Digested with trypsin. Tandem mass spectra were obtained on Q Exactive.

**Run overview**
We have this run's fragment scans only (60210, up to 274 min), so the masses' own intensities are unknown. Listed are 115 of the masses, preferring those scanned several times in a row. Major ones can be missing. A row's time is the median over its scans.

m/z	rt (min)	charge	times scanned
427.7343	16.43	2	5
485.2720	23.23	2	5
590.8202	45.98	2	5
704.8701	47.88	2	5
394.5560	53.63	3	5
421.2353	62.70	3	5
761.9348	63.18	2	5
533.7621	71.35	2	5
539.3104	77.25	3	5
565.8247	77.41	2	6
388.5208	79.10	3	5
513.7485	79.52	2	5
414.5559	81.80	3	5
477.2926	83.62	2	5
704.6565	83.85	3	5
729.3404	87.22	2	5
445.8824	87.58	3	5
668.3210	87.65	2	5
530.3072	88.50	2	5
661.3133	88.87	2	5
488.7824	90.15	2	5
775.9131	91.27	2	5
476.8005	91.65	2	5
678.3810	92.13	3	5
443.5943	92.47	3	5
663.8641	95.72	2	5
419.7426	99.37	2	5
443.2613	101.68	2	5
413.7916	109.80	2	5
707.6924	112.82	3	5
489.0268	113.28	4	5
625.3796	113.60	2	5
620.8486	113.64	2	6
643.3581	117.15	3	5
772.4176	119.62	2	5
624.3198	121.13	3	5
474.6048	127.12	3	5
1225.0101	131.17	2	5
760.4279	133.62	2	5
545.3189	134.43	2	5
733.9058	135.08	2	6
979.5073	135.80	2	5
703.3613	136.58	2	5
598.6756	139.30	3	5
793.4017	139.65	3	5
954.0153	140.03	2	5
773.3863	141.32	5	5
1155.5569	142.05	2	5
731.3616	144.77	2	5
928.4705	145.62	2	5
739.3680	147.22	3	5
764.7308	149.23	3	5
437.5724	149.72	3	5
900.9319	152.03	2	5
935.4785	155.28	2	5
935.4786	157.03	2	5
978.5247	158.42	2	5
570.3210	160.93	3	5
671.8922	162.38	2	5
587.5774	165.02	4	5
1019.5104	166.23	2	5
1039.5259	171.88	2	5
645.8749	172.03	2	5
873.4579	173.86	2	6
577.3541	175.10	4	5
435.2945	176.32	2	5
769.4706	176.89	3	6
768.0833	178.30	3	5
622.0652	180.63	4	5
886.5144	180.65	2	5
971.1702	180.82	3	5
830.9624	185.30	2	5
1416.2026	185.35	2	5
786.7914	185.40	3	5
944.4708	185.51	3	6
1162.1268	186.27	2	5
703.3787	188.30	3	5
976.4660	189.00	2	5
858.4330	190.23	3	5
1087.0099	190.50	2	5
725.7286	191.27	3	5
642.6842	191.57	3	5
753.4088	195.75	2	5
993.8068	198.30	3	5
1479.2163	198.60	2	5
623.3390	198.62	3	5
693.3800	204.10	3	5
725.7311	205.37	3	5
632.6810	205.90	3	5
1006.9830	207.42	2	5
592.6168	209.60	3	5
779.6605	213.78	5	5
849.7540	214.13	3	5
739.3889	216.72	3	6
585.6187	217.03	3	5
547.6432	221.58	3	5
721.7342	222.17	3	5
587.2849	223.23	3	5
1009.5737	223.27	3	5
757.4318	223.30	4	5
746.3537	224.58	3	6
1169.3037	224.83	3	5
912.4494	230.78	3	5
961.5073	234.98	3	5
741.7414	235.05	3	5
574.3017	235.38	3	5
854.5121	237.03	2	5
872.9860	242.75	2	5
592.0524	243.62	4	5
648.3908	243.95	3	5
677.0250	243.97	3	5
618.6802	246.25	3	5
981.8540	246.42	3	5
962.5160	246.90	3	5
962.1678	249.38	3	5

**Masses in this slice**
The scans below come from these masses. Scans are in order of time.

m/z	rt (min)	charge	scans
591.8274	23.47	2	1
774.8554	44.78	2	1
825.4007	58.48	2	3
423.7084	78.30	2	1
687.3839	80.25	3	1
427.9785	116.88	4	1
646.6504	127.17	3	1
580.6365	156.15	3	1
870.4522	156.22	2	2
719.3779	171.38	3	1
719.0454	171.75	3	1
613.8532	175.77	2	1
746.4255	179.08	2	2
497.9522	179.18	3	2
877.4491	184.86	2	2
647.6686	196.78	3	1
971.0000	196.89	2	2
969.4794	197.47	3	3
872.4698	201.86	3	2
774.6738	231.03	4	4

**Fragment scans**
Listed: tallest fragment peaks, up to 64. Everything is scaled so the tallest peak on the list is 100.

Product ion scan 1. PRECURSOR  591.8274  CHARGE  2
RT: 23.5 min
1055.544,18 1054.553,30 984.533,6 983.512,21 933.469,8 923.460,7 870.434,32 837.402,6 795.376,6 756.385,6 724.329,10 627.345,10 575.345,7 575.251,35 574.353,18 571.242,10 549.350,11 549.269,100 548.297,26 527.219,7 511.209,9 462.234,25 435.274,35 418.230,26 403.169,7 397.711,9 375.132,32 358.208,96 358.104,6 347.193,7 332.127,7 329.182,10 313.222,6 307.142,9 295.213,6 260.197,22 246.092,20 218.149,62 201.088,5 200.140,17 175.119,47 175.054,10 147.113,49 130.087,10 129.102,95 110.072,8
Peptide call: KAINETHELK
Reliability: 0.99
Other possibilities: none found
What each peak is:
1055.544,18 [?] 1054.553,30 [y9] 984.533,6 [?] 983.512,21 [y8] 933.469,8 [?] 923.460,7 [b8] 870.434,32 [y7] 837.402,6 [?] 795.376,6 [?] 756.385,6 [y6] 724.329,10 [?] 627.345,10 [y5] 575.345,7 [?] 575.251,35 [?] 574.353,18 [?] 571.242,10 [?] 549.350,11 [?] 549.269,100 [?] 548.297,26 [?] 527.219,7 [?] 511.209,9 [?] 462.234,25 [b8^2] 435.274,35 [?] 418.230,26 [?] 403.169,7 [?] 397.711,9 [b7^2] 375.132,32 [?] 358.208,96 [?] 358.104,6 [?] 347.193,7 [?] 332.127,7 [?] 329.182,10 [b6^2] 313.222,6 [b3] 307.142,9 [?] 295.213,6 [b3-H2O] 260.197,22 [y2] 246.092,20 [?] 218.149,62 [?] 201.088,5 [?] 200.140,17 [b2] 175.119,47 [?] 175.054,10 [?] 147.113,49 [y1] 130.087,10 [y1-NH3] 129.102,95 [y1-H2O] 110.072,8 [immonium H]

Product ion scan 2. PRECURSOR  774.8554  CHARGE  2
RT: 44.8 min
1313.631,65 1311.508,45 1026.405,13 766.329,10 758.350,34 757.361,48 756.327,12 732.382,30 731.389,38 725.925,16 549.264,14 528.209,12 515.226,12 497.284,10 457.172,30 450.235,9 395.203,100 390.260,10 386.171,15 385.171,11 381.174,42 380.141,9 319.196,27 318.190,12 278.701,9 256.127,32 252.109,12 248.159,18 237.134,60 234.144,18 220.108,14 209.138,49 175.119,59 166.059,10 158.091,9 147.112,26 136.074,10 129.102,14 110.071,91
Peptide call: unknown

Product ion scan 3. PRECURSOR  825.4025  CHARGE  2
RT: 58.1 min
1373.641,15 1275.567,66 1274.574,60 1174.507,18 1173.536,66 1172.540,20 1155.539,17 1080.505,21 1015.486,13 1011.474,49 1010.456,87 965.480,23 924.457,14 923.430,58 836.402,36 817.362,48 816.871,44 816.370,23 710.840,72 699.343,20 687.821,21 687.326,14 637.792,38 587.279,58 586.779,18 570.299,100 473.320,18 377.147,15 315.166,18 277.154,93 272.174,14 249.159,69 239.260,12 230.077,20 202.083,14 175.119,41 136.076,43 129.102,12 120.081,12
Peptide call: YLVTYSSHEPSNPR
Reliability: 0.99
Other possibilities: none found
What each peak is:
1373.641,15 [y12] 1275.567,66 [y11 iso1] 1274.574,60 [y11] 1174.507,18 [?] 1173.536,66 [y10] 1172.540,20 [?] 1155.539,17 [?] 1080.505,21 [b9] 1015.486,13 [?] 1011.474,49 [?] 1010.456,87 [y9] 965.480,23 [?] 924.457,14 [?] 923.430,58 [y8] 836.402,36 [y7] 817.362,48 [?] 816.871,44 [?] 816.370,23 [?] 710.840,72 [?] 699.343,20 [y6] 687.821,21 [y12^2 iso1] 687.326,14 [y12^2] 637.792,38 [y11^2] 587.279,58 [?] 586.779,18 [?] 570.299,100 [y5] 473.320,18 [?] 377.147,15 [?] 315.166,18 [?] 277.154,93 [b2] 272.174,14 [y2] 249.159,69 [a2] 239.260,12 [?] 230.077,20 [?] 202.083,14 [internal SN] 175.119,41 [y1] 136.076,43 [immonium Y] 129.102,12 [?] 120.081,12 [?]

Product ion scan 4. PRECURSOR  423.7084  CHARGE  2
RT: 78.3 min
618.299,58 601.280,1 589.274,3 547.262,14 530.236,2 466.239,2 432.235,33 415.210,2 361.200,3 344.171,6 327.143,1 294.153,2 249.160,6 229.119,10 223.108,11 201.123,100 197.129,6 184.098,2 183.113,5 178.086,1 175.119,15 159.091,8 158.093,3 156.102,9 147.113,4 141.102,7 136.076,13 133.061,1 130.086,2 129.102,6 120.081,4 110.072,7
Peptide call: DIADAWR
Reliability: 0.99
Other possibilities: none found
What each peak is:
618.299,58 [y5] 601.280,1 [?] 589.274,3 [?] 547.262,14 [y4] 530.236,2 [y4-NH3] 466.239,2 [?] 432.235,33 [y3] 415.210,2 [y3-NH3] 361.200,3 [y2] 344.171,6 [y2-NH3] 327.143,1 [?] 294.153,2 [?] 249.160,6 [?] 229.119,10 [b2] 223.108,11 [?] 201.123,100 [a2] 197.129,6 [?] 184.098,2 [?] 183.113,5 [?] 178.086,1 [?] 175.119,15 [y1] 159.091,8 [immonium W] 158.093,3 [y1-NH3] 156.102,9 [?] 147.113,4 [?] 141.102,7 [?] 136.076,13 [?] 133.061,1 [?] 130.086,2 [?] 129.102,6 [?] 120.081,4 [?] 110.072,7 [?]

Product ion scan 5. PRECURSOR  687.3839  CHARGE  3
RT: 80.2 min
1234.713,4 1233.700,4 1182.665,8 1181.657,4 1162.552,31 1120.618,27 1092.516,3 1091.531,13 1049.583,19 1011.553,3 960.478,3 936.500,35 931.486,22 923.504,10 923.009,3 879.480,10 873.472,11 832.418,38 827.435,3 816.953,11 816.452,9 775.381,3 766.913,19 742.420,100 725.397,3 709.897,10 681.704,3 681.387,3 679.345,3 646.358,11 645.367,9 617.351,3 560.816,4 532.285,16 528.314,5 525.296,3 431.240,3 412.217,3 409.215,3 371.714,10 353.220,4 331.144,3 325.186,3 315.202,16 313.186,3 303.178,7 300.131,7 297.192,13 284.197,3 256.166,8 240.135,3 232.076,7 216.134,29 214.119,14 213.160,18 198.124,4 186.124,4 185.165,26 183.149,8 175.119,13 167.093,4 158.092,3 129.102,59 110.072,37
Peptide call: SKVNVNGGAIALGHPLGATGAR
Reliability: 0.99
Other possibilities: none found
What each peak is:
1234.713,4 [y13 iso1] 1233.700,4 [y13] 1182.665,8 [?] 1181.657,4 [b13] 1162.552,31 [?] 1120.618,27 [y12] 1092.516,3 [?] 1091.531,13 [?] 1049.583,19 [y11] 1011.553,3 [b11] 960.478,3 [?] 936.500,35 [y10] 931.486,22 [?] 923.504,10 [b10-NH3] 923.009,3 [y20^2] 879.480,10 [y9] 873.472,11 [y19^2] 832.418,38 [?] 827.435,3 [b9] 816.953,11 [y18^2 iso1] 816.452,9 [y18^2] 775.381,3 [?] 766.913,19 [y17^2] 742.420,100 [y8] 725.397,3 [y8-NH3] 709.897,10 [y16^2] 681.704,3 [precursor-NH3^3] 681.387,3 [y15^2] 679.345,3 [?] 646.358,11 [?] 645.367,9 [y7] 617.351,3 [y13^2] 560.816,4 [y12^2] 532.285,16 [y6] 528.314,5 [b5] 525.296,3 [y11^2] 431.240,3 [y9-H2O^2] 412.217,3 [b4-NH3] 409.215,3 [?] 371.714,10 [y8^2] 353.220,4 [?] 331.144,3 [?] 325.186,3 [?] 315.202,16 [b3] 313.186,3 [internal VNV] 303.178,7 [y3] 300.131,7 [internal NGGA] 297.192,13 [b3-H2O] 284.197,3 [?] 256.166,8 [internal AIA] 240.135,3 [?] 232.076,7 [?] 216.134,29 [b2] 214.119,14 [internal VN] 213.160,18 [?] 198.124,4 [b2-H2O] 186.124,4 [internal VN-CO] 185.165,26 [?] 183.149,8 [?] 175.119,13 [y1] 167.093,4 [?] 158.092,3 [y1-NH3] 129.102,59 [?] 110.072,37 [immonium H]

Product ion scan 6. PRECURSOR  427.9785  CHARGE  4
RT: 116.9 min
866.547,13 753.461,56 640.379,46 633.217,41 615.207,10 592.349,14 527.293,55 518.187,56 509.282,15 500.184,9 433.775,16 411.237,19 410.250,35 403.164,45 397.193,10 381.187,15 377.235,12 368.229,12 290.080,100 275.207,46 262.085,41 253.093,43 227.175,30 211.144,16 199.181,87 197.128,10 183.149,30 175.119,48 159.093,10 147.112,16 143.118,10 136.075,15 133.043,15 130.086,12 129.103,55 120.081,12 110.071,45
Peptide call: C[+57.0215]ELDDPLILIHDKK
Reliability: 0.99
Other possibilities: none found
What each peak is:
866.547,13 [y7] 753.461,56 [y6] 640.379,46 [y5] 633.217,41 [b5] 615.207,10 [b5-H2O] 592.349,14 [?] 527.293,55 [y4] 518.187,56 [b4] 509.282,15 [y4-H2O] 500.184,9 [b4-H2O] 433.775,16 [y7^2] 411.237,19 [?] 410.250,35 [?] 403.164,45 [b3] 397.193,10 [?] 381.187,15 [internal HDK] 377.235,12 [y6^2] 368.229,12 [y6-H2O^2] 290.080,100 [b2] 275.207,46 [y2] 262.085,41 [a2] 253.093,43 [internal HD] 227.175,30 [internal LI] 211.144,16 [internal PL] 199.181,87 [internal LI-CO] 197.128,10 [?] 183.149,30 [internal PL-CO] 175.119,48 [?] 159.093,10 [?] 147.112,16 [y1] 143.118,10 [?] 136.075,15 [?] 133.043,15 [a1] 130.086,12 [y1-NH3] 129.103,55 [y1-H2O] 120.081,12 [?] 110.071,45 [immonium H]

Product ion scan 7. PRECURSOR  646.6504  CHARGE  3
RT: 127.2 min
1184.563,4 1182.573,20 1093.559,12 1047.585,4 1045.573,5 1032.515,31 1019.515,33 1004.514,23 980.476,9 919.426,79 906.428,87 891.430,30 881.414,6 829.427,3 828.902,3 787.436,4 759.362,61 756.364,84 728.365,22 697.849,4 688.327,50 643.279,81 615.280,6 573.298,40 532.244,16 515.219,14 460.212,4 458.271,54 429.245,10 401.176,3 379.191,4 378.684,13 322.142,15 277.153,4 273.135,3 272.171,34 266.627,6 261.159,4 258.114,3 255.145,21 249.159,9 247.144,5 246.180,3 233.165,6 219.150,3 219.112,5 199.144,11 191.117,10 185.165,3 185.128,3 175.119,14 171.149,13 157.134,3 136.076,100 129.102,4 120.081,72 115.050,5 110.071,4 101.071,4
Peptide call: RDENQLYIFADDSVPR
Reliability: 0.99
Other possibilities: none found
What each peak is:
1184.563,4 [?] 1182.573,20 [y10] 1093.559,12 [?] 1047.585,4 [?] 1045.573,5 [?] 1032.515,31 [b8] 1019.515,33 [y9] 1004.514,23 [a8] 980.476,9 [?] 919.426,79 [b7] 906.428,87 [y8] 891.430,30 [a7] 881.414,6 [?] 829.427,3 [?] 828.902,3 [?] 787.436,4 [?] 759.362,61 [y7] 756.364,84 [b6] 728.365,22 [a6] 697.849,4 [?] 688.327,50 [y6] 643.279,81 [b5] 615.280,6 [a5] 573.298,40 [y5] 532.244,16 [?] 515.219,14 [b4] 460.212,4 [b7^2] 458.271,54 [y4] 429.245,10 [?] 401.176,3 [b3] 379.191,4 [?] 378.684,13 [b6^2] 322.142,15 [b5^2] 277.153,4 [internal LY] 273.135,3 [?] 272.171,34 [y2] 266.627,6 [?] 261.159,4 [internal IF] 258.114,3 [b4^2] 255.145,21 [y2-NH3] 249.159,9 [internal LY-CO] 247.144,5 [?] 246.180,3 [?] 233.165,6 [internal IF-CO] 219.150,3 [?] 219.112,5 [internal FA] 199.144,11 [?] 191.117,10 [internal FA-CO] 185.165,3 [?] 185.128,3 [?] 175.119,14 [y1] 171.149,13 [?] 157.134,3 [?] 136.076,100 [immonium Y] 129.102,4 [?] 120.081,72 [immonium F] 115.050,5 [?] 110.071,4 [?] 101.071,4 [immonium Q]

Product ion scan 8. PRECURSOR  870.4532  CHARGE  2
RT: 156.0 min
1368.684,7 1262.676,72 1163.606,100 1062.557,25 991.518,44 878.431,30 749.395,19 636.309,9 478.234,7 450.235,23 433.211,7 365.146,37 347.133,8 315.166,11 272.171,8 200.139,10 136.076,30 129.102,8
Peptide call: YSNIVTALELSNYPR
Reliability: 0.99
Other possibilities: none found
What each peak is:
1368.684,7 [?] 1262.676,72 [y11] 1163.606,100 [y10] 1062.557,25 [y9] 991.518,44 [b9] 878.431,30 [y7] 749.395,19 [b7] 636.309,9 [y5] 478.234,7 [b4] 450.235,23 [a4] 433.211,7 [?] 365.146,37 [b3] 347.133,8 [b3-H2O] 315.166,11 [internal SNI] 272.171,8 [y2] 200.139,10 [?] 136.076,30 [immonium Y] 129.102,8 [?]

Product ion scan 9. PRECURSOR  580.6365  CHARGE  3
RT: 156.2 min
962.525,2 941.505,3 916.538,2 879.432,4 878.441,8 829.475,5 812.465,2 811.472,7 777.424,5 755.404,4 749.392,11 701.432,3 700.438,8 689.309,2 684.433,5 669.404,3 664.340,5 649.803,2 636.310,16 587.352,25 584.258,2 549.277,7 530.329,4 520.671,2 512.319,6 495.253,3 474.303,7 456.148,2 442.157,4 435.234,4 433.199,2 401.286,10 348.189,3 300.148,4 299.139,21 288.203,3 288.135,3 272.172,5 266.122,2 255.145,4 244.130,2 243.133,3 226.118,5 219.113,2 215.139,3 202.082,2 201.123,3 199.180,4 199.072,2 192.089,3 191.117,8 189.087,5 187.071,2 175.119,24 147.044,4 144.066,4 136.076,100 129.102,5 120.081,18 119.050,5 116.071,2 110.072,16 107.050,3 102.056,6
The same neutral mass as scan 8, at another charge and at about the same time. Recurring here: scan 8's y2, y5 and y7.
Peptide call: YSNIVTALELSNYPR
Reliability: 0.99
Other possibilities: none found
What each peak is:
962.525,2 [?] 941.505,3 [?] 916.538,2 [?] 879.432,4 [?] 878.441,8 [y7] 829.475,5 [?] 812.465,2 [?] 811.472,7 [?] 777.424,5 [?] 755.404,4 [?] 749.392,11 [?] 701.432,3 [?] 700.438,8 [?] 689.309,2 [?] 684.433,5 [?] 669.404,3 [?] 664.340,5 [?] 649.803,2 [?] 636.310,16 [y5] 587.352,25 [?] 584.258,2 [?] 549.277,7 [y4] 530.329,4 [?] 520.671,2 [?] 512.319,6 [?] 495.253,3 [?] 474.303,7 [?] 456.148,2 [?] 442.157,4 [?] 435.234,4 [y3] 433.199,2 [?] 401.286,10 [?] 348.189,3 [?] 300.148,4 [?] 299.139,21 [?] 288.203,3 [?] 288.135,3 [?] 272.172,5 [y2] 266.122,2 [?] 255.145,4 [y2-NH3] 244.130,2 [?] 243.133,3 [internal LE] 226.118,5 [?] 219.113,2 [?] 215.139,3 [internal LE-CO] 202.082,2 [internal SN] 201.123,3 [internal VT] 199.180,4 [?] 199.072,2 [?] 192.089,3 [?] 191.117,8 [?] 189.087,5 [?] 187.071,2 [?] 175.119,24 [y1] 147.044,4 [?] 144.066,4 [?] 136.076,100 [immonium Y] 129.102,5 [?] 120.081,18 [?] 119.050,5 [?] 116.071,2 [?] 110.072,16 [?] 107.050,3 [?] 102.056,6 [immonium E]

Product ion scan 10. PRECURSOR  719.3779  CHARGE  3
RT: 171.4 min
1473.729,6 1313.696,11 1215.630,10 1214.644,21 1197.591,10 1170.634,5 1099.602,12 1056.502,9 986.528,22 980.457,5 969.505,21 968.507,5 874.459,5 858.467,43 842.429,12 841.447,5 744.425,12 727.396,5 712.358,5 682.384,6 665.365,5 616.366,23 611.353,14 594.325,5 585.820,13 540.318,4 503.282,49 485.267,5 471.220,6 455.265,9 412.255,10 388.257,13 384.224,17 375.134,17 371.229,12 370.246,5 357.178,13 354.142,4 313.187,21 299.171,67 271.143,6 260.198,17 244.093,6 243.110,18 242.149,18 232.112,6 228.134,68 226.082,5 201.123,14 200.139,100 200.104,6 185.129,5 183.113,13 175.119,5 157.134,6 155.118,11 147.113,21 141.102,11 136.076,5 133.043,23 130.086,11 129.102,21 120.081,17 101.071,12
Peptide call: NIAIQAAC[+57.0215]VDLQNQIDQLK at M+1
Reliability: 0.99
Other possibilities: none found
What each peak is:
1473.729,6 [y12] 1313.696,11 [y11] 1215.630,10 [?] 1214.644,21 [y10] 1197.591,10 [y10-NH3] 1170.634,5 [?] 1099.602,12 [y9] 1056.502,9 [b10] 986.528,22 [y8] 980.457,5 [?] 969.505,21 [y8-NH3] 968.507,5 [y8-H2O] 874.459,5 [?] 858.467,43 [y7] 842.429,12 [b8] 841.447,5 [y7-NH3] 744.425,12 [y6] 727.396,5 [y6-NH3] 712.358,5 [?] 682.384,6 [b7] 665.365,5 [b7-NH3] 616.366,23 [y5] 611.353,14 [b6] 594.325,5 [b6-NH3] 585.820,13 [?] 540.318,4 [b5] 503.282,49 [y4] 485.267,5 [y4-H2O] 471.220,6 [internal DLQN] 455.265,9 [?] 412.255,10 [b4] 388.257,13 [y3] 384.224,17 [internal AIQA] 375.134,17 [internal C[+57.0215]VD] 371.229,12 [y3-NH3] 370.246,5 [y3-H2O] 357.178,13 [internal DLQ] 354.142,4 [?] 313.187,21 [internal AIQ] 299.171,67 [b3] 271.143,6 [internal QAA] 260.198,17 [y2] 244.093,6 [internal DQ] 243.110,18 [internal QN] 242.149,18 [internal IQ] 232.112,6 [?] 228.134,68 [b2] 226.082,5 [?] 201.123,14 [?] 200.139,100 [a2] 200.104,6 [internal QA] 185.129,5 [internal IA] 183.113,13 [?] 175.119,5 [?] 157.134,6 [internal IA-CO] 155.118,11 [?] 147.113,21 [y1] 141.102,11 [?] 136.076,5 [?] 133.043,23 [immonium C(cam)] 130.086,11 [y1-NH3] 129.102,21 [y1-H2O] 120.081,17 [?] 101.071,12 [immonium Q]

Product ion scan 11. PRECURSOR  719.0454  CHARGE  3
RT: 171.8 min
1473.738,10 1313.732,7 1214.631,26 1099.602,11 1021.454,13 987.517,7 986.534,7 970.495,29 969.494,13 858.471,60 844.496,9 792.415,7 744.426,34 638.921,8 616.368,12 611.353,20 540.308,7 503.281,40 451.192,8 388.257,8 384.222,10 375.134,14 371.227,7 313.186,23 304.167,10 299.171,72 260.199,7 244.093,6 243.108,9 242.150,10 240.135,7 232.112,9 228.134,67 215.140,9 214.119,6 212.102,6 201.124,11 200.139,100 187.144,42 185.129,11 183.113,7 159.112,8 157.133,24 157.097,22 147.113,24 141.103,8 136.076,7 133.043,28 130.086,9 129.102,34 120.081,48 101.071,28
Peptide call: NIAIQAAC[+57.0215]VDLQNQIDQLK
Reliability: 0.99
Other possibilities: none found
What each peak is:
1473.738,10 [y12] 1313.732,7 [y11] 1214.631,26 [y10] 1099.602,11 [y9] 1021.454,13 [?] 987.517,7 [?] 986.534,7 [y8] 970.495,29 [?] 969.494,13 [y8-NH3] 858.471,60 [y7] 844.496,9 [?] 792.415,7 [?] 744.426,34 [y6] 638.921,8 [?] 616.368,12 [y5] 611.353,20 [b6] 540.308,7 [b5] 503.281,40 [y4] 451.192,8 [?] 388.257,8 [y3] 384.222,10 [internal AIQA] 375.134,14 [internal C[+57.0215]VD] 371.227,7 [y3-NH3] 313.186,23 [internal AIQ] 304.167,10 [?] 299.171,72 [b3] 260.199,7 [y2] 244.093,6 [internal DQ] 243.108,9 [internal QN] 242.150,10 [internal IQ] 240.135,7 [?] 232.112,9 [?] 228.134,67 [b2] 215.140,9 [?] 214.119,6 [?] 212.102,6 [?] 201.124,11 [?] 200.139,100 [a2] 187.144,42 [?] 185.129,11 [internal IA] 183.113,7 [?] 159.112,8 [?] 157.133,24 [internal IA-CO] 157.097,22 [?] 147.113,24 [y1] 141.103,8 [?] 136.076,7 [?] 133.043,28 [immonium C(cam)] 130.086,9 [y1-NH3] 129.102,34 [y1-H2O] 120.081,48 [?] 101.071,28 [immonium Q]

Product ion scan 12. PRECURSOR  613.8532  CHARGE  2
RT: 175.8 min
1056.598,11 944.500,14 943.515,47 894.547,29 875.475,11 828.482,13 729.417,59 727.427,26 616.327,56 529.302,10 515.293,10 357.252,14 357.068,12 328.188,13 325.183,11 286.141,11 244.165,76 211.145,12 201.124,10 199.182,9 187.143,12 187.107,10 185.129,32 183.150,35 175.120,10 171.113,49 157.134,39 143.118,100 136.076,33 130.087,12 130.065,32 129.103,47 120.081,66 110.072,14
Peptide call: GILDVLSGDLPK
Reliability: 0.99
Other possibilities: none found
What each peak is:
1056.598,11 [y10] 944.500,14 [?] 943.515,47 [y9] 894.547,29 [?] 875.475,11 [?] 828.482,13 [y8] 729.417,59 [y7] 727.427,26 [?] 616.327,56 [y6] 529.302,10 [y5] 515.293,10 [?] 357.252,14 [y3] 357.068,12 [?] 328.188,13 [internal LDV] 325.183,11 [?] 286.141,11 [internal GDL] 244.165,76 [y2] 211.145,12 [internal LP] 201.124,10 [internal LS] 199.182,9 [?] 187.143,12 [?] 187.107,10 [?] 185.129,32 [?] 183.150,35 [internal LP-CO] 175.120,10 [?] 171.113,49 [b2] 157.134,39 [?] 143.118,100 [a2] 136.076,33 [?] 130.087,12 [y1-NH3] 130.065,32 [?] 129.103,47 [y1-H2O] 120.081,66 [?] 110.072,14 [?]

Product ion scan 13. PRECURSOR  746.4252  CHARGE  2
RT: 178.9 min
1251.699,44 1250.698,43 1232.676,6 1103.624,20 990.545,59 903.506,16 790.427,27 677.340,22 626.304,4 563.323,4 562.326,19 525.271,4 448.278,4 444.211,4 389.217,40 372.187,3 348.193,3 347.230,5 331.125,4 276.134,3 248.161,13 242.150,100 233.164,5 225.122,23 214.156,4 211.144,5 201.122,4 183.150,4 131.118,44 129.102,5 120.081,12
Peptide call: LQFLSLLDNTVTK
Reliability: 0.99
Other possibilities: none found
What each peak is:
1251.699,44 [y11 iso1] 1250.698,43 [y11] 1232.676,6 [y11-H2O] 1103.624,20 [y10] 990.545,59 [y9] 903.506,16 [y8] 790.427,27 [y7] 677.340,22 [y6] 626.304,4 [?] 563.323,4 [?] 562.326,19 [y5] 525.271,4 [?] 448.278,4 [y4] 444.211,4 [internal LDNT] 389.217,40 [b3] 372.187,3 [b3-NH3] 348.193,3 [internal FLS] 347.230,5 [y3] 331.125,4 [internal DNT] 276.134,3 [internal QF] 248.161,13 [y2] 242.150,100 [b2] 233.164,5 [?] 225.122,23 [b2-NH3] 214.156,4 [a2] 211.144,5 [?] 201.122,4 [internal LS] 183.150,4 [?] 131.118,44 [?] 129.102,5 [y1-H2O] 120.081,12 [immonium F]

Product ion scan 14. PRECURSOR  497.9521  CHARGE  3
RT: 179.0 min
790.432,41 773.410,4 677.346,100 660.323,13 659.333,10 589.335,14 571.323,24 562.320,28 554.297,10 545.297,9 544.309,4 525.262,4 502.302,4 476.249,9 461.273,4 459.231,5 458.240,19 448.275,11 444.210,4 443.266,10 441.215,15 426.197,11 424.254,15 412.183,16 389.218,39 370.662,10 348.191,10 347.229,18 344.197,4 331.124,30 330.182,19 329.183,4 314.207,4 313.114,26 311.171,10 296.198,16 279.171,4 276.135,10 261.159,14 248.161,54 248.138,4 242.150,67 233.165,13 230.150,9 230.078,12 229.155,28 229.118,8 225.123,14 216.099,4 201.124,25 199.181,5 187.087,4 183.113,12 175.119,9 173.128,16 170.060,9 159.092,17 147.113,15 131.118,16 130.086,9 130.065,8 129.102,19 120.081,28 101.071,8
Same neutral mass as scan 13, at another charge and at about the same time. Recurring here: scan 13's b2, b3, y2, y3, y4, y5, y6 and y7.
Peptide call: LQFLSLLDNTVTK
Reliability: 0.99
Other possibilities: none found
What each peak is:
790.432,41 [y7] 773.410,4 [y7-NH3] 677.346,100 [y6] 660.323,13 [y6-NH3] 659.333,10 [y6-H2O] 589.335,14 [b5] 571.323,24 [b5-H2O] 562.320,28 [y5] 554.297,10 [?] 545.297,9 [y5-NH3] 544.309,4 [y5-H2O] 525.262,4 [?] 502.302,4 [b4] 476.249,9 [internal QFLS] 461.273,4 [internal FLSL] 459.231,5 [?] 458.240,19 [?] 448.275,11 [y4] 444.210,4 [internal LDNT] 443.266,10 [?] 441.215,15 [?] 426.197,11 [?] 424.254,15 [?] 412.183,16 [?] 389.218,39 [b3] 370.662,10 [?] 348.191,10 [internal FLS] 347.229,18 [y3] 344.197,4 [?] 331.124,30 [internal DNT] 330.182,19 [internal FLS-H2O] 329.183,4 [?] 314.207,4 [internal LSL] 313.114,26 [internal DNT-H2O] 311.171,10 [?] 296.198,16 [internal LSL-H2O] 279.171,4 [?] 276.135,10 [internal QF] 261.159,14 [internal FL] 248.161,54 [y2] 248.138,4 [internal QF-CO] 242.150,67 [b2] 233.165,13 [internal FL-CO] 230.150,9 [y2-H2O] 230.078,12 [internal DN] 229.155,28 [?] 229.118,8 [internal LD] 225.123,14 [b2-NH3] 216.099,4 [internal NT] 201.124,25 [internal LS] 199.181,5 [?] 187.087,4 [?] 183.113,12 [internal LS-H2O] 175.119,9 [?] 173.128,16 [internal LS-CO] 170.060,9 [?] 159.092,17 [?] 147.113,15 [y1] 131.118,16 [?] 130.086,9 [y1-NH3] 130.065,8 [?] 129.102,19 [y1-H2O] 120.081,28 [immonium F] 101.071,8 [immonium Q]

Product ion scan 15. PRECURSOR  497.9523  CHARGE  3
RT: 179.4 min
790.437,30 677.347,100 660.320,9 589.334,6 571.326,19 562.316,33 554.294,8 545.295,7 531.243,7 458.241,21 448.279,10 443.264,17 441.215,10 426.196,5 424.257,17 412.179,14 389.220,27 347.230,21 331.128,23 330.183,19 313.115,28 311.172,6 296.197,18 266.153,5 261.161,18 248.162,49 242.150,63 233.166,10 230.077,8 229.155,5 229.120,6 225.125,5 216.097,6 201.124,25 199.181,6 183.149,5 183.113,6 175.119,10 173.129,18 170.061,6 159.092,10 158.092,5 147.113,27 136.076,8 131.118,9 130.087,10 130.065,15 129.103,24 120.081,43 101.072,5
Same precursor as scan 14 and at about the same time. Recurring here: that scan's b5, y1, y2, y3, y4, y5, y6 and y7.
Peptide call: LQFLSLLDNTVTK
Reliability: 0.99
Other possibilities: none found
What each peak is:
790.437,30 [y7] 677.347,100 [y6] 660.320,9 [y6-NH3] 589.334,6 [b5] 571.326,19 [b5-H2O] 562.316,33 [y5] 554.294,8 [?] 545.295,7 [y5-NH3] 531.243,7 [?] 458.241,21 [?] 448.279,10 [y4] 443.264,17 [y8-H2O^2] 441.215,10 [?] 426.196,5 [?] 424.257,17 [?] 412.179,14 [?] 389.220,27 [b3] 347.230,21 [y3] 331.128,23 [internal DNT] 330.183,19 [?] 313.115,28 [internal DNT-H2O] 311.172,6 [?] 296.197,18 [?] 266.153,5 [?] 261.161,18 [internal FL] 248.162,49 [y2] 242.150,63 [b2] 233.166,10 [internal FL-CO] 230.077,8 [internal DN] 229.155,5 [?] 229.120,6 [internal LD] 225.125,5 [b2-NH3] 216.097,6 [internal NT] 201.124,25 [internal LS] 199.181,6 [?] 183.149,5 [?] 183.113,6 [internal LS-H2O] 175.119,10 [?] 173.129,18 [internal LS-CO] 170.061,6 [?] 159.092,10 [?] 158.092,5 [?] 147.113,27 [y1] 136.076,8 [?] 131.118,9 [?] 130.087,10 [y1-NH3] 130.065,15 [?] 129.103,24 [y1-H2O] 120.081,43 [immonium F] 101.072,5 [immonium Q]

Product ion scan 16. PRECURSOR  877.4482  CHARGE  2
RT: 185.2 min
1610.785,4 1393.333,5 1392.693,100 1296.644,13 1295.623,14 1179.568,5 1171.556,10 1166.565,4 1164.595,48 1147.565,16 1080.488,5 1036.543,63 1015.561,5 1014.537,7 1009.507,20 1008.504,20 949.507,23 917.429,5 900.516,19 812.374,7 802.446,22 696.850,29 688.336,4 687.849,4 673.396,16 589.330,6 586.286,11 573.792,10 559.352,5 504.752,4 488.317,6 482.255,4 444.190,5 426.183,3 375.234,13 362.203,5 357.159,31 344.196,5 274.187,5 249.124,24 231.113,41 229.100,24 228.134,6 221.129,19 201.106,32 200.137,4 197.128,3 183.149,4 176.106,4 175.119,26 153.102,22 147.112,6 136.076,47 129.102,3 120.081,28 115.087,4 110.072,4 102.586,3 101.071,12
Peptide call: FTIPMQSFENALTVR
Reliability: 0.99
Other possibilities: none found
What each peak is:
1610.785,4 [?] 1393.333,5 [?] 1392.693,100 [y12] 1296.644,13 [?] 1295.623,14 [y11] 1179.568,5 [?] 1171.556,10 [?] 1166.565,4 [?] 1164.595,48 [y10] 1147.565,16 [y10-NH3] 1080.488,5 [?] 1036.543,63 [y9] 1015.561,5 [?] 1014.537,7 [?] 1009.507,20 [?] 1008.504,20 [?] 949.507,23 [y8] 917.429,5 [?] 900.516,19 [?] 812.374,7 [?] 802.446,22 [y7] 696.850,29 [y12^2] 688.336,4 [y12-NH3^2] 687.849,4 [y12-H2O^2] 673.396,16 [y6] 589.330,6 [?] 586.286,11 [?] 573.792,10 [y10-H2O^2] 559.352,5 [y5] 504.752,4 [?] 488.317,6 [y4] 482.255,4 [?] 444.190,5 [internal PMQS] 426.183,3 [?] 375.234,13 [y3] 362.203,5 [b3] 357.159,31 [internal PMQ] 344.196,5 [b3-H2O] 274.187,5 [y2] 249.124,24 [b2] 231.113,41 [b2-H2O] 229.100,24 [internal PM] 228.134,6 [?] 221.129,19 [a2] 201.106,32 [internal PM-CO] 200.137,4 [?] 197.128,3 [?] 183.149,4 [?] 176.106,4 [?] 175.119,26 [y1] 153.102,22 [?] 147.112,6 [?] 136.076,47 [?] 129.102,3 [?] 120.081,28 [immonium F] 115.087,4 [?] 110.072,4 [?] 102.586,3 [?] 101.071,12 [immonium Q]

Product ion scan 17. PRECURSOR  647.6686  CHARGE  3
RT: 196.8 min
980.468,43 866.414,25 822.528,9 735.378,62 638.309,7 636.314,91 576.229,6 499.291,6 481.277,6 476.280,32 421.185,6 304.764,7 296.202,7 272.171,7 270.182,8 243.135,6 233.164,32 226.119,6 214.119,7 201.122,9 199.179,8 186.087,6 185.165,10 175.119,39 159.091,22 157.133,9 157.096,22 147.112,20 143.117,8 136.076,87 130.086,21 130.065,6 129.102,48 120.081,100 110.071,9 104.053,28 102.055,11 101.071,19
Peptide call: IGQTVLSYVNMVC[+57.0215]STLR
Reliability: 0.90
Other possibilities: none found
What each peak is:
980.468,43 [y8] 866.414,25 [y7] 822.528,9 [?] 735.378,62 [y6] 638.309,7 [?] 636.314,91 [y5] 576.229,6 [?] 499.291,6 [b5] 481.277,6 [b5-H2O] 476.280,32 [y4] 421.185,6 [?] 304.764,7 [?] 296.202,7 [?] 272.171,7 [?] 270.182,8 [?] 243.135,6 [?] 233.164,32 [?] 226.119,6 [?] 214.119,7 [internal VN] 201.122,9 [internal TV] 199.179,8 [?] 186.087,6 [internal GQ] 185.165,10 [?] 175.119,39 [y1] 159.091,22 [?] 157.133,9 [?] 157.096,22 [?] 147.112,20 [?] 143.117,8 [a2] 136.076,87 [immonium Y] 130.086,21 [?] 130.065,6 [?] 129.102,48 [?] 120.081,100 [?] 110.071,9 [?] 104.053,28 [immonium M] 102.055,11 [?] 101.071,19 [immonium Q]

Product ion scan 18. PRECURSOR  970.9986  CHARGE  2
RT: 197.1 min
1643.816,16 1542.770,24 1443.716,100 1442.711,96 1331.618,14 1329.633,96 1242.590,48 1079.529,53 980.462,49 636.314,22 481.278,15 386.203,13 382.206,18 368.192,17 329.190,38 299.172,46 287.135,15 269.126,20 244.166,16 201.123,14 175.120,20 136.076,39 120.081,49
Same neutral mass as scan 17, at another charge and at about the same time. The peaks in common include that scan's y1, y5 and y8.
Peptide call: IGQTVLSYVNMVC[+57.0215]STLR
Reliability: 0.99
Other possibilities: none found
What each peak is:
1643.816,16 [?] 1542.770,24 [?] 1443.716,100 [y12 iso1] 1442.711,96 [y12] 1331.618,14 [?] 1329.633,96 [y11] 1242.590,48 [y10] 1079.529,53 [y9] 980.462,49 [y8] 636.314,22 [y5] 481.278,15 [b5-H2O] 386.203,13 [internal GQTV] 382.206,18 [b4-H2O] 368.192,17 [?] 329.190,38 [?] 299.172,46 [b3] 287.135,15 [internal GQT] 269.126,20 [internal GQT-H2O] 244.166,16 [?] 201.123,14 [internal TV] 175.120,20 [y1] 136.076,39 [immonium Y] 120.081,49 [?]

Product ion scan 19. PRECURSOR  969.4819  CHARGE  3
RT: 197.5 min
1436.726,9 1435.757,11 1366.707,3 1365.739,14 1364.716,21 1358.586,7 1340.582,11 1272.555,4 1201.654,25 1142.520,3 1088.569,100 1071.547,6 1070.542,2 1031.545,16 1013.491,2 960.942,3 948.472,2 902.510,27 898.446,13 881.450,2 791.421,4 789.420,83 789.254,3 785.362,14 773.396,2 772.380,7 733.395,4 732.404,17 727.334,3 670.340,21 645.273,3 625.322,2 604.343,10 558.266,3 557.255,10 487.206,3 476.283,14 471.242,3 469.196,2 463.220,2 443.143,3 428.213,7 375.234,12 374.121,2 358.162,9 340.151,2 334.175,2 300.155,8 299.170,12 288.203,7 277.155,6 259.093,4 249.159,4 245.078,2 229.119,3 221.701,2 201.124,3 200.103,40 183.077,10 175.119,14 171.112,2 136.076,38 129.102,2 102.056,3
Peptide call: AQVEEIEIDEESLAFLGEIGQQTSLR at M+2
Reliability: 0.90
Other possibilities: none found
What each peak is:
1436.726,9 [?] 1435.757,11 [?] 1366.707,3 [?] 1365.739,14 [?] 1364.716,21 [?] 1358.586,7 [?] 1340.582,11 [?] 1272.555,4 [?] 1201.654,25 [y11] 1142.520,3 [?] 1088.569,100 [y10] 1071.547,6 [y10-NH3] 1070.542,2 [?] 1031.545,16 [y9] 1013.491,2 [?] 960.942,3 [?] 948.472,2 [?] 902.510,27 [y8] 898.446,13 [?] 881.450,2 [?] 791.421,4 [?] 789.420,83 [y7] 789.254,3 [?] 785.362,14 [?] 773.396,2 [?] 772.380,7 [?] 733.395,4 [?] 732.404,17 [y6] 727.334,3 [?] 670.340,21 [b6] 645.273,3 [?] 625.322,2 [?] 604.343,10 [y5] 558.266,3 [?] 557.255,10 [b5] 487.206,3 [internal EIDE] 476.283,14 [y4] 471.242,3 [internal VEEI] 469.196,2 [?] 463.220,2 [?] 443.143,3 [?] 428.213,7 [b4] 375.234,12 [y3] 374.121,2 [internal DEE] 358.162,9 [internal VEE] 340.151,2 [internal VEE-H2O] 334.175,2 [?] 300.155,8 [internal LGE] 299.170,12 [b3] 288.203,7 [y2] 277.155,6 [?] 259.093,4 [internal EE] 249.159,4 [?] 245.078,2 [internal DE] 229.119,3 [internal VE] 221.701,2 [?] 201.124,3 [internal SL] 200.103,40 [b2] 183.077,10 [b2-NH3] 175.119,14 [y1] 171.112,2 [internal LG] 136.076,38 [?] 129.102,2 [?] 102.056,3 [immonium E]

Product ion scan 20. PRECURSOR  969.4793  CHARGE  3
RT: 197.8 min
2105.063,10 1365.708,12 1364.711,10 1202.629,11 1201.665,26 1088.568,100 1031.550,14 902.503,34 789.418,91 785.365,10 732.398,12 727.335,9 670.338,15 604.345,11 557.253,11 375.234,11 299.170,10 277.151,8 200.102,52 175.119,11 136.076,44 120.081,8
Peptide call: AQVEEIEIDEESLAFLGEIGQQTSLR at M+2
Reliability: 0.90
Other possibilities: none found
What each peak is:
2105.063,10 [?] 1365.708,12 [?] 1364.711,10 [?] 1202.629,11 [?] 1201.665,26 [y11] 1088.568,100 [y10] 1031.550,14 [y9] 902.503,34 [y8] 789.418,91 [y7] 785.365,10 [?] 732.398,12 [y6] 727.335,9 [?] 670.338,15 [b6] 604.345,11 [y5] 557.253,11 [b5] 375.234,11 [y3] 299.170,10 [b3] 277.151,8 [?] 200.102,52 [b2] 175.119,11 [y1] 136.076,44 [?] 120.081,8 [immonium F]

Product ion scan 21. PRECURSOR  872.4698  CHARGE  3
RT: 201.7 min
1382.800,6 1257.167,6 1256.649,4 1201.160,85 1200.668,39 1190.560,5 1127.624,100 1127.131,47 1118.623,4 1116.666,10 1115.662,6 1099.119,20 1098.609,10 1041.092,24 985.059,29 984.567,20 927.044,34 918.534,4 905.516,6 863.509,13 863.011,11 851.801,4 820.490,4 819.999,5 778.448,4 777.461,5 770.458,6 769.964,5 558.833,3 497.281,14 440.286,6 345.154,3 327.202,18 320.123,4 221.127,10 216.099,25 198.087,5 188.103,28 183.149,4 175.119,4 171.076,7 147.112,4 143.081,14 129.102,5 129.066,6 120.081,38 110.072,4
Peptide call: unidentified

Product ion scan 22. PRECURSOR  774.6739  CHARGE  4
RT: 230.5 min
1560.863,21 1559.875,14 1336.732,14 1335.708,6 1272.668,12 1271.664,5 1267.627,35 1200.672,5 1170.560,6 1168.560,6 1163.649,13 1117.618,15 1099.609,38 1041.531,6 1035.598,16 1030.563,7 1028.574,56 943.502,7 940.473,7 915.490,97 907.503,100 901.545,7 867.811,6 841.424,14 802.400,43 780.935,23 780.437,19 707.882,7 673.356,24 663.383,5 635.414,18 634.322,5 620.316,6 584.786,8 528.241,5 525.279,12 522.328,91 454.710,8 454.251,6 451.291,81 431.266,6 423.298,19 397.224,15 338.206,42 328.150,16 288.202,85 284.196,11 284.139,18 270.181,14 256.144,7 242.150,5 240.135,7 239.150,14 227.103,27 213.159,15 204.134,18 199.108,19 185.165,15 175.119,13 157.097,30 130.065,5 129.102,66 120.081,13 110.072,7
Peptide call: GVLPETVGEGTHFLVPWLQKPFIFDIR
Reliability: 0.90
Other possibilities: none found
What each peak is:
1560.863,21 [?] 1559.875,14 [y12] 1336.732,14 [?] 1335.708,6 [?] 1272.668,12 [?] 1271.664,5 [?] 1267.627,35 [?] 1200.672,5 [?] 1170.560,6 [?] 1168.560,6 [?] 1163.649,13 [y9] 1117.618,15 [?] 1099.609,38 [?] 1041.531,6 [?] 1035.598,16 [y8] 1030.563,7 [?] 1028.574,56 [y16^2] 943.502,7 [?] 940.473,7 [?] 915.490,97 [?] 907.503,100 [y7] 901.545,7 [?] 867.811,6 [?] 841.424,14 [?] 802.400,43 [?] 780.935,23 [y12^2 iso1] 780.437,19 [y12^2] 707.882,7 [?] 673.356,24 [?] 663.383,5 [y5] 635.414,18 [?] 634.322,5 [?] 620.316,6 [?] 584.786,8 [?] 528.241,5 [?] 525.279,12 [internal PWLQ] 522.328,91 [?] 454.710,8 [?] 454.251,6 [y7^2] 451.291,81 [?] 431.266,6 [?] 423.298,19 [?] 397.224,15 [internal PWL] 338.206,42 [?] 328.150,16 [internal PET] 288.202,85 [y2] 284.196,11 [?] 284.139,18 [?] 270.181,14 [b3] 256.144,7 [?] 242.150,5 [?] 240.135,7 [?] 239.150,14 [?] 227.103,27 [?] 213.159,15 [?] 204.134,18 [?] 199.108,19 [?] 185.165,15 [?] 175.119,13 [y1] 157.097,30 [b2] 130.065,5 [?] 129.102,66 [a2] 120.081,13 [immonium F] 110.072,7 [immonium H]

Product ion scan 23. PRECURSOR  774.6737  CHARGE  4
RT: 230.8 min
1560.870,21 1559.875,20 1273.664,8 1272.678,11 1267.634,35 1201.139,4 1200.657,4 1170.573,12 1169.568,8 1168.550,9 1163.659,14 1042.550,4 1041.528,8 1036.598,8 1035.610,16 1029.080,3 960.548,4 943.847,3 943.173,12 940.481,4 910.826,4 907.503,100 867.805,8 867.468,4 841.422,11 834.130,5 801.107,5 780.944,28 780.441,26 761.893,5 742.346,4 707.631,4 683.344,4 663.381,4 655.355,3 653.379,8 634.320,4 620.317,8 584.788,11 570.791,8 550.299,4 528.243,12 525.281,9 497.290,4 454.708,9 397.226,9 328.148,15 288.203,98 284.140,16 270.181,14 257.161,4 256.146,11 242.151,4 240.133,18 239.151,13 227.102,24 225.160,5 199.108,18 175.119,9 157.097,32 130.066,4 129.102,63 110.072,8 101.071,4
Same precursor as scan 22 and at about the same time. The peaks in common include that scan's b3, y1, y2, y5, y7, y9, y12 and y12^2.
Peptide call: GVLPETVGEGTHFLVPWLQKPFIFDIR
Reliability: 0.90
Other possibilities: none found
What each peak is:
1560.870,21 [y12 iso1] 1559.875,20 [y12] 1273.664,8 [?] 1272.678,11 [?] 1267.634,35 [?] 1201.139,4 [?] 1200.657,4 [y20^2] 1170.573,12 [?] 1169.568,8 [?] 1168.550,9 [?] 1163.659,14 [y9] 1042.550,4 [?] 1041.528,8 [?] 1036.598,8 [?] 1035.610,16 [?] 1029.080,3 [?] 960.548,4 [?] 943.847,3 [?] 943.173,12 [?] 940.481,4 [?] 910.826,4 [?] 907.503,100 [y7] 867.805,8 [y22^3 iso1] 867.468,4 [y22^3] 841.422,11 [?] 834.130,5 [?] 801.107,5 [?] 780.944,28 [y12^2 iso1] 780.441,26 [y12^2] 761.893,5 [?] 742.346,4 [?] 707.631,4 [?] 683.344,4 [?] 663.381,4 [y5] 655.355,3 [?] 653.379,8 [internal PWLQK] 634.320,4 [?] 620.317,8 [?] 584.788,11 [?] 570.791,8 [?] 550.299,4 [y4] 528.243,12 [?] 525.281,9 [internal PWLQ] 497.290,4 [internal HFLV] 454.708,9 [?] 397.226,9 [internal PWL] 328.148,15 [internal PET] 288.203,98 [y2] 284.140,16 [internal PW] 270.181,14 [b3] 257.161,4 [internal QK] 256.146,11 [internal PW-CO] 242.151,4 [internal LQ] 240.133,18 [?] 239.151,13 [?] 227.102,24 [internal PE] 225.160,5 [?] 199.108,18 [internal PE-CO] 175.119,9 [y1] 157.097,32 [b2] 130.066,4 [?] 129.102,63 [a2] 110.072,8 [immonium H] 101.071,4 [immonium Q]

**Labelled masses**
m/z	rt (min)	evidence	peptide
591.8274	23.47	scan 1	KAINETHELK
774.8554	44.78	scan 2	unassigned
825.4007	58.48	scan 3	YLVTYSSHEPSNPR
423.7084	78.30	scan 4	DIADAWR
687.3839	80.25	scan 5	SKVNVNGGAIALGHPLGATGAR
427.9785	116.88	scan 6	C[+57.0215]ELDDPLILIHDKK
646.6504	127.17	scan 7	RDENQLYIFADDSVPR
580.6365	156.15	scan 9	YSNIVTALELSNYPR
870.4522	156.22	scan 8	YSNIVTALELSNYPR
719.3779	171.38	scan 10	NIAIQAAC[+57.0215]VDLQNQIDQLK at M+1
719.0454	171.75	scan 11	NIAIQAAC[+57.0215]VDLQNQIDQLK
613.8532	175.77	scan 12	GILDVLSGDLPK
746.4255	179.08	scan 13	LQFLSLLDNTVTK
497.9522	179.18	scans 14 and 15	LQFLSLLDNTVTK
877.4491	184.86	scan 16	FTIPMQSFENALTVR
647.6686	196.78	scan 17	IGQTVLSYVNMVC[+57.0215]STLR
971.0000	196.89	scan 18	IGQTVLSYVNMVC[+57.0215]STLR
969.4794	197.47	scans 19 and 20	AQVEEIEIDEESLAFLGEIGQQTSLR at M+2
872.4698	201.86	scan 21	unassigned
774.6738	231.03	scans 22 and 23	GVLPETVGEGTHFLVPWLQKPFIFDIR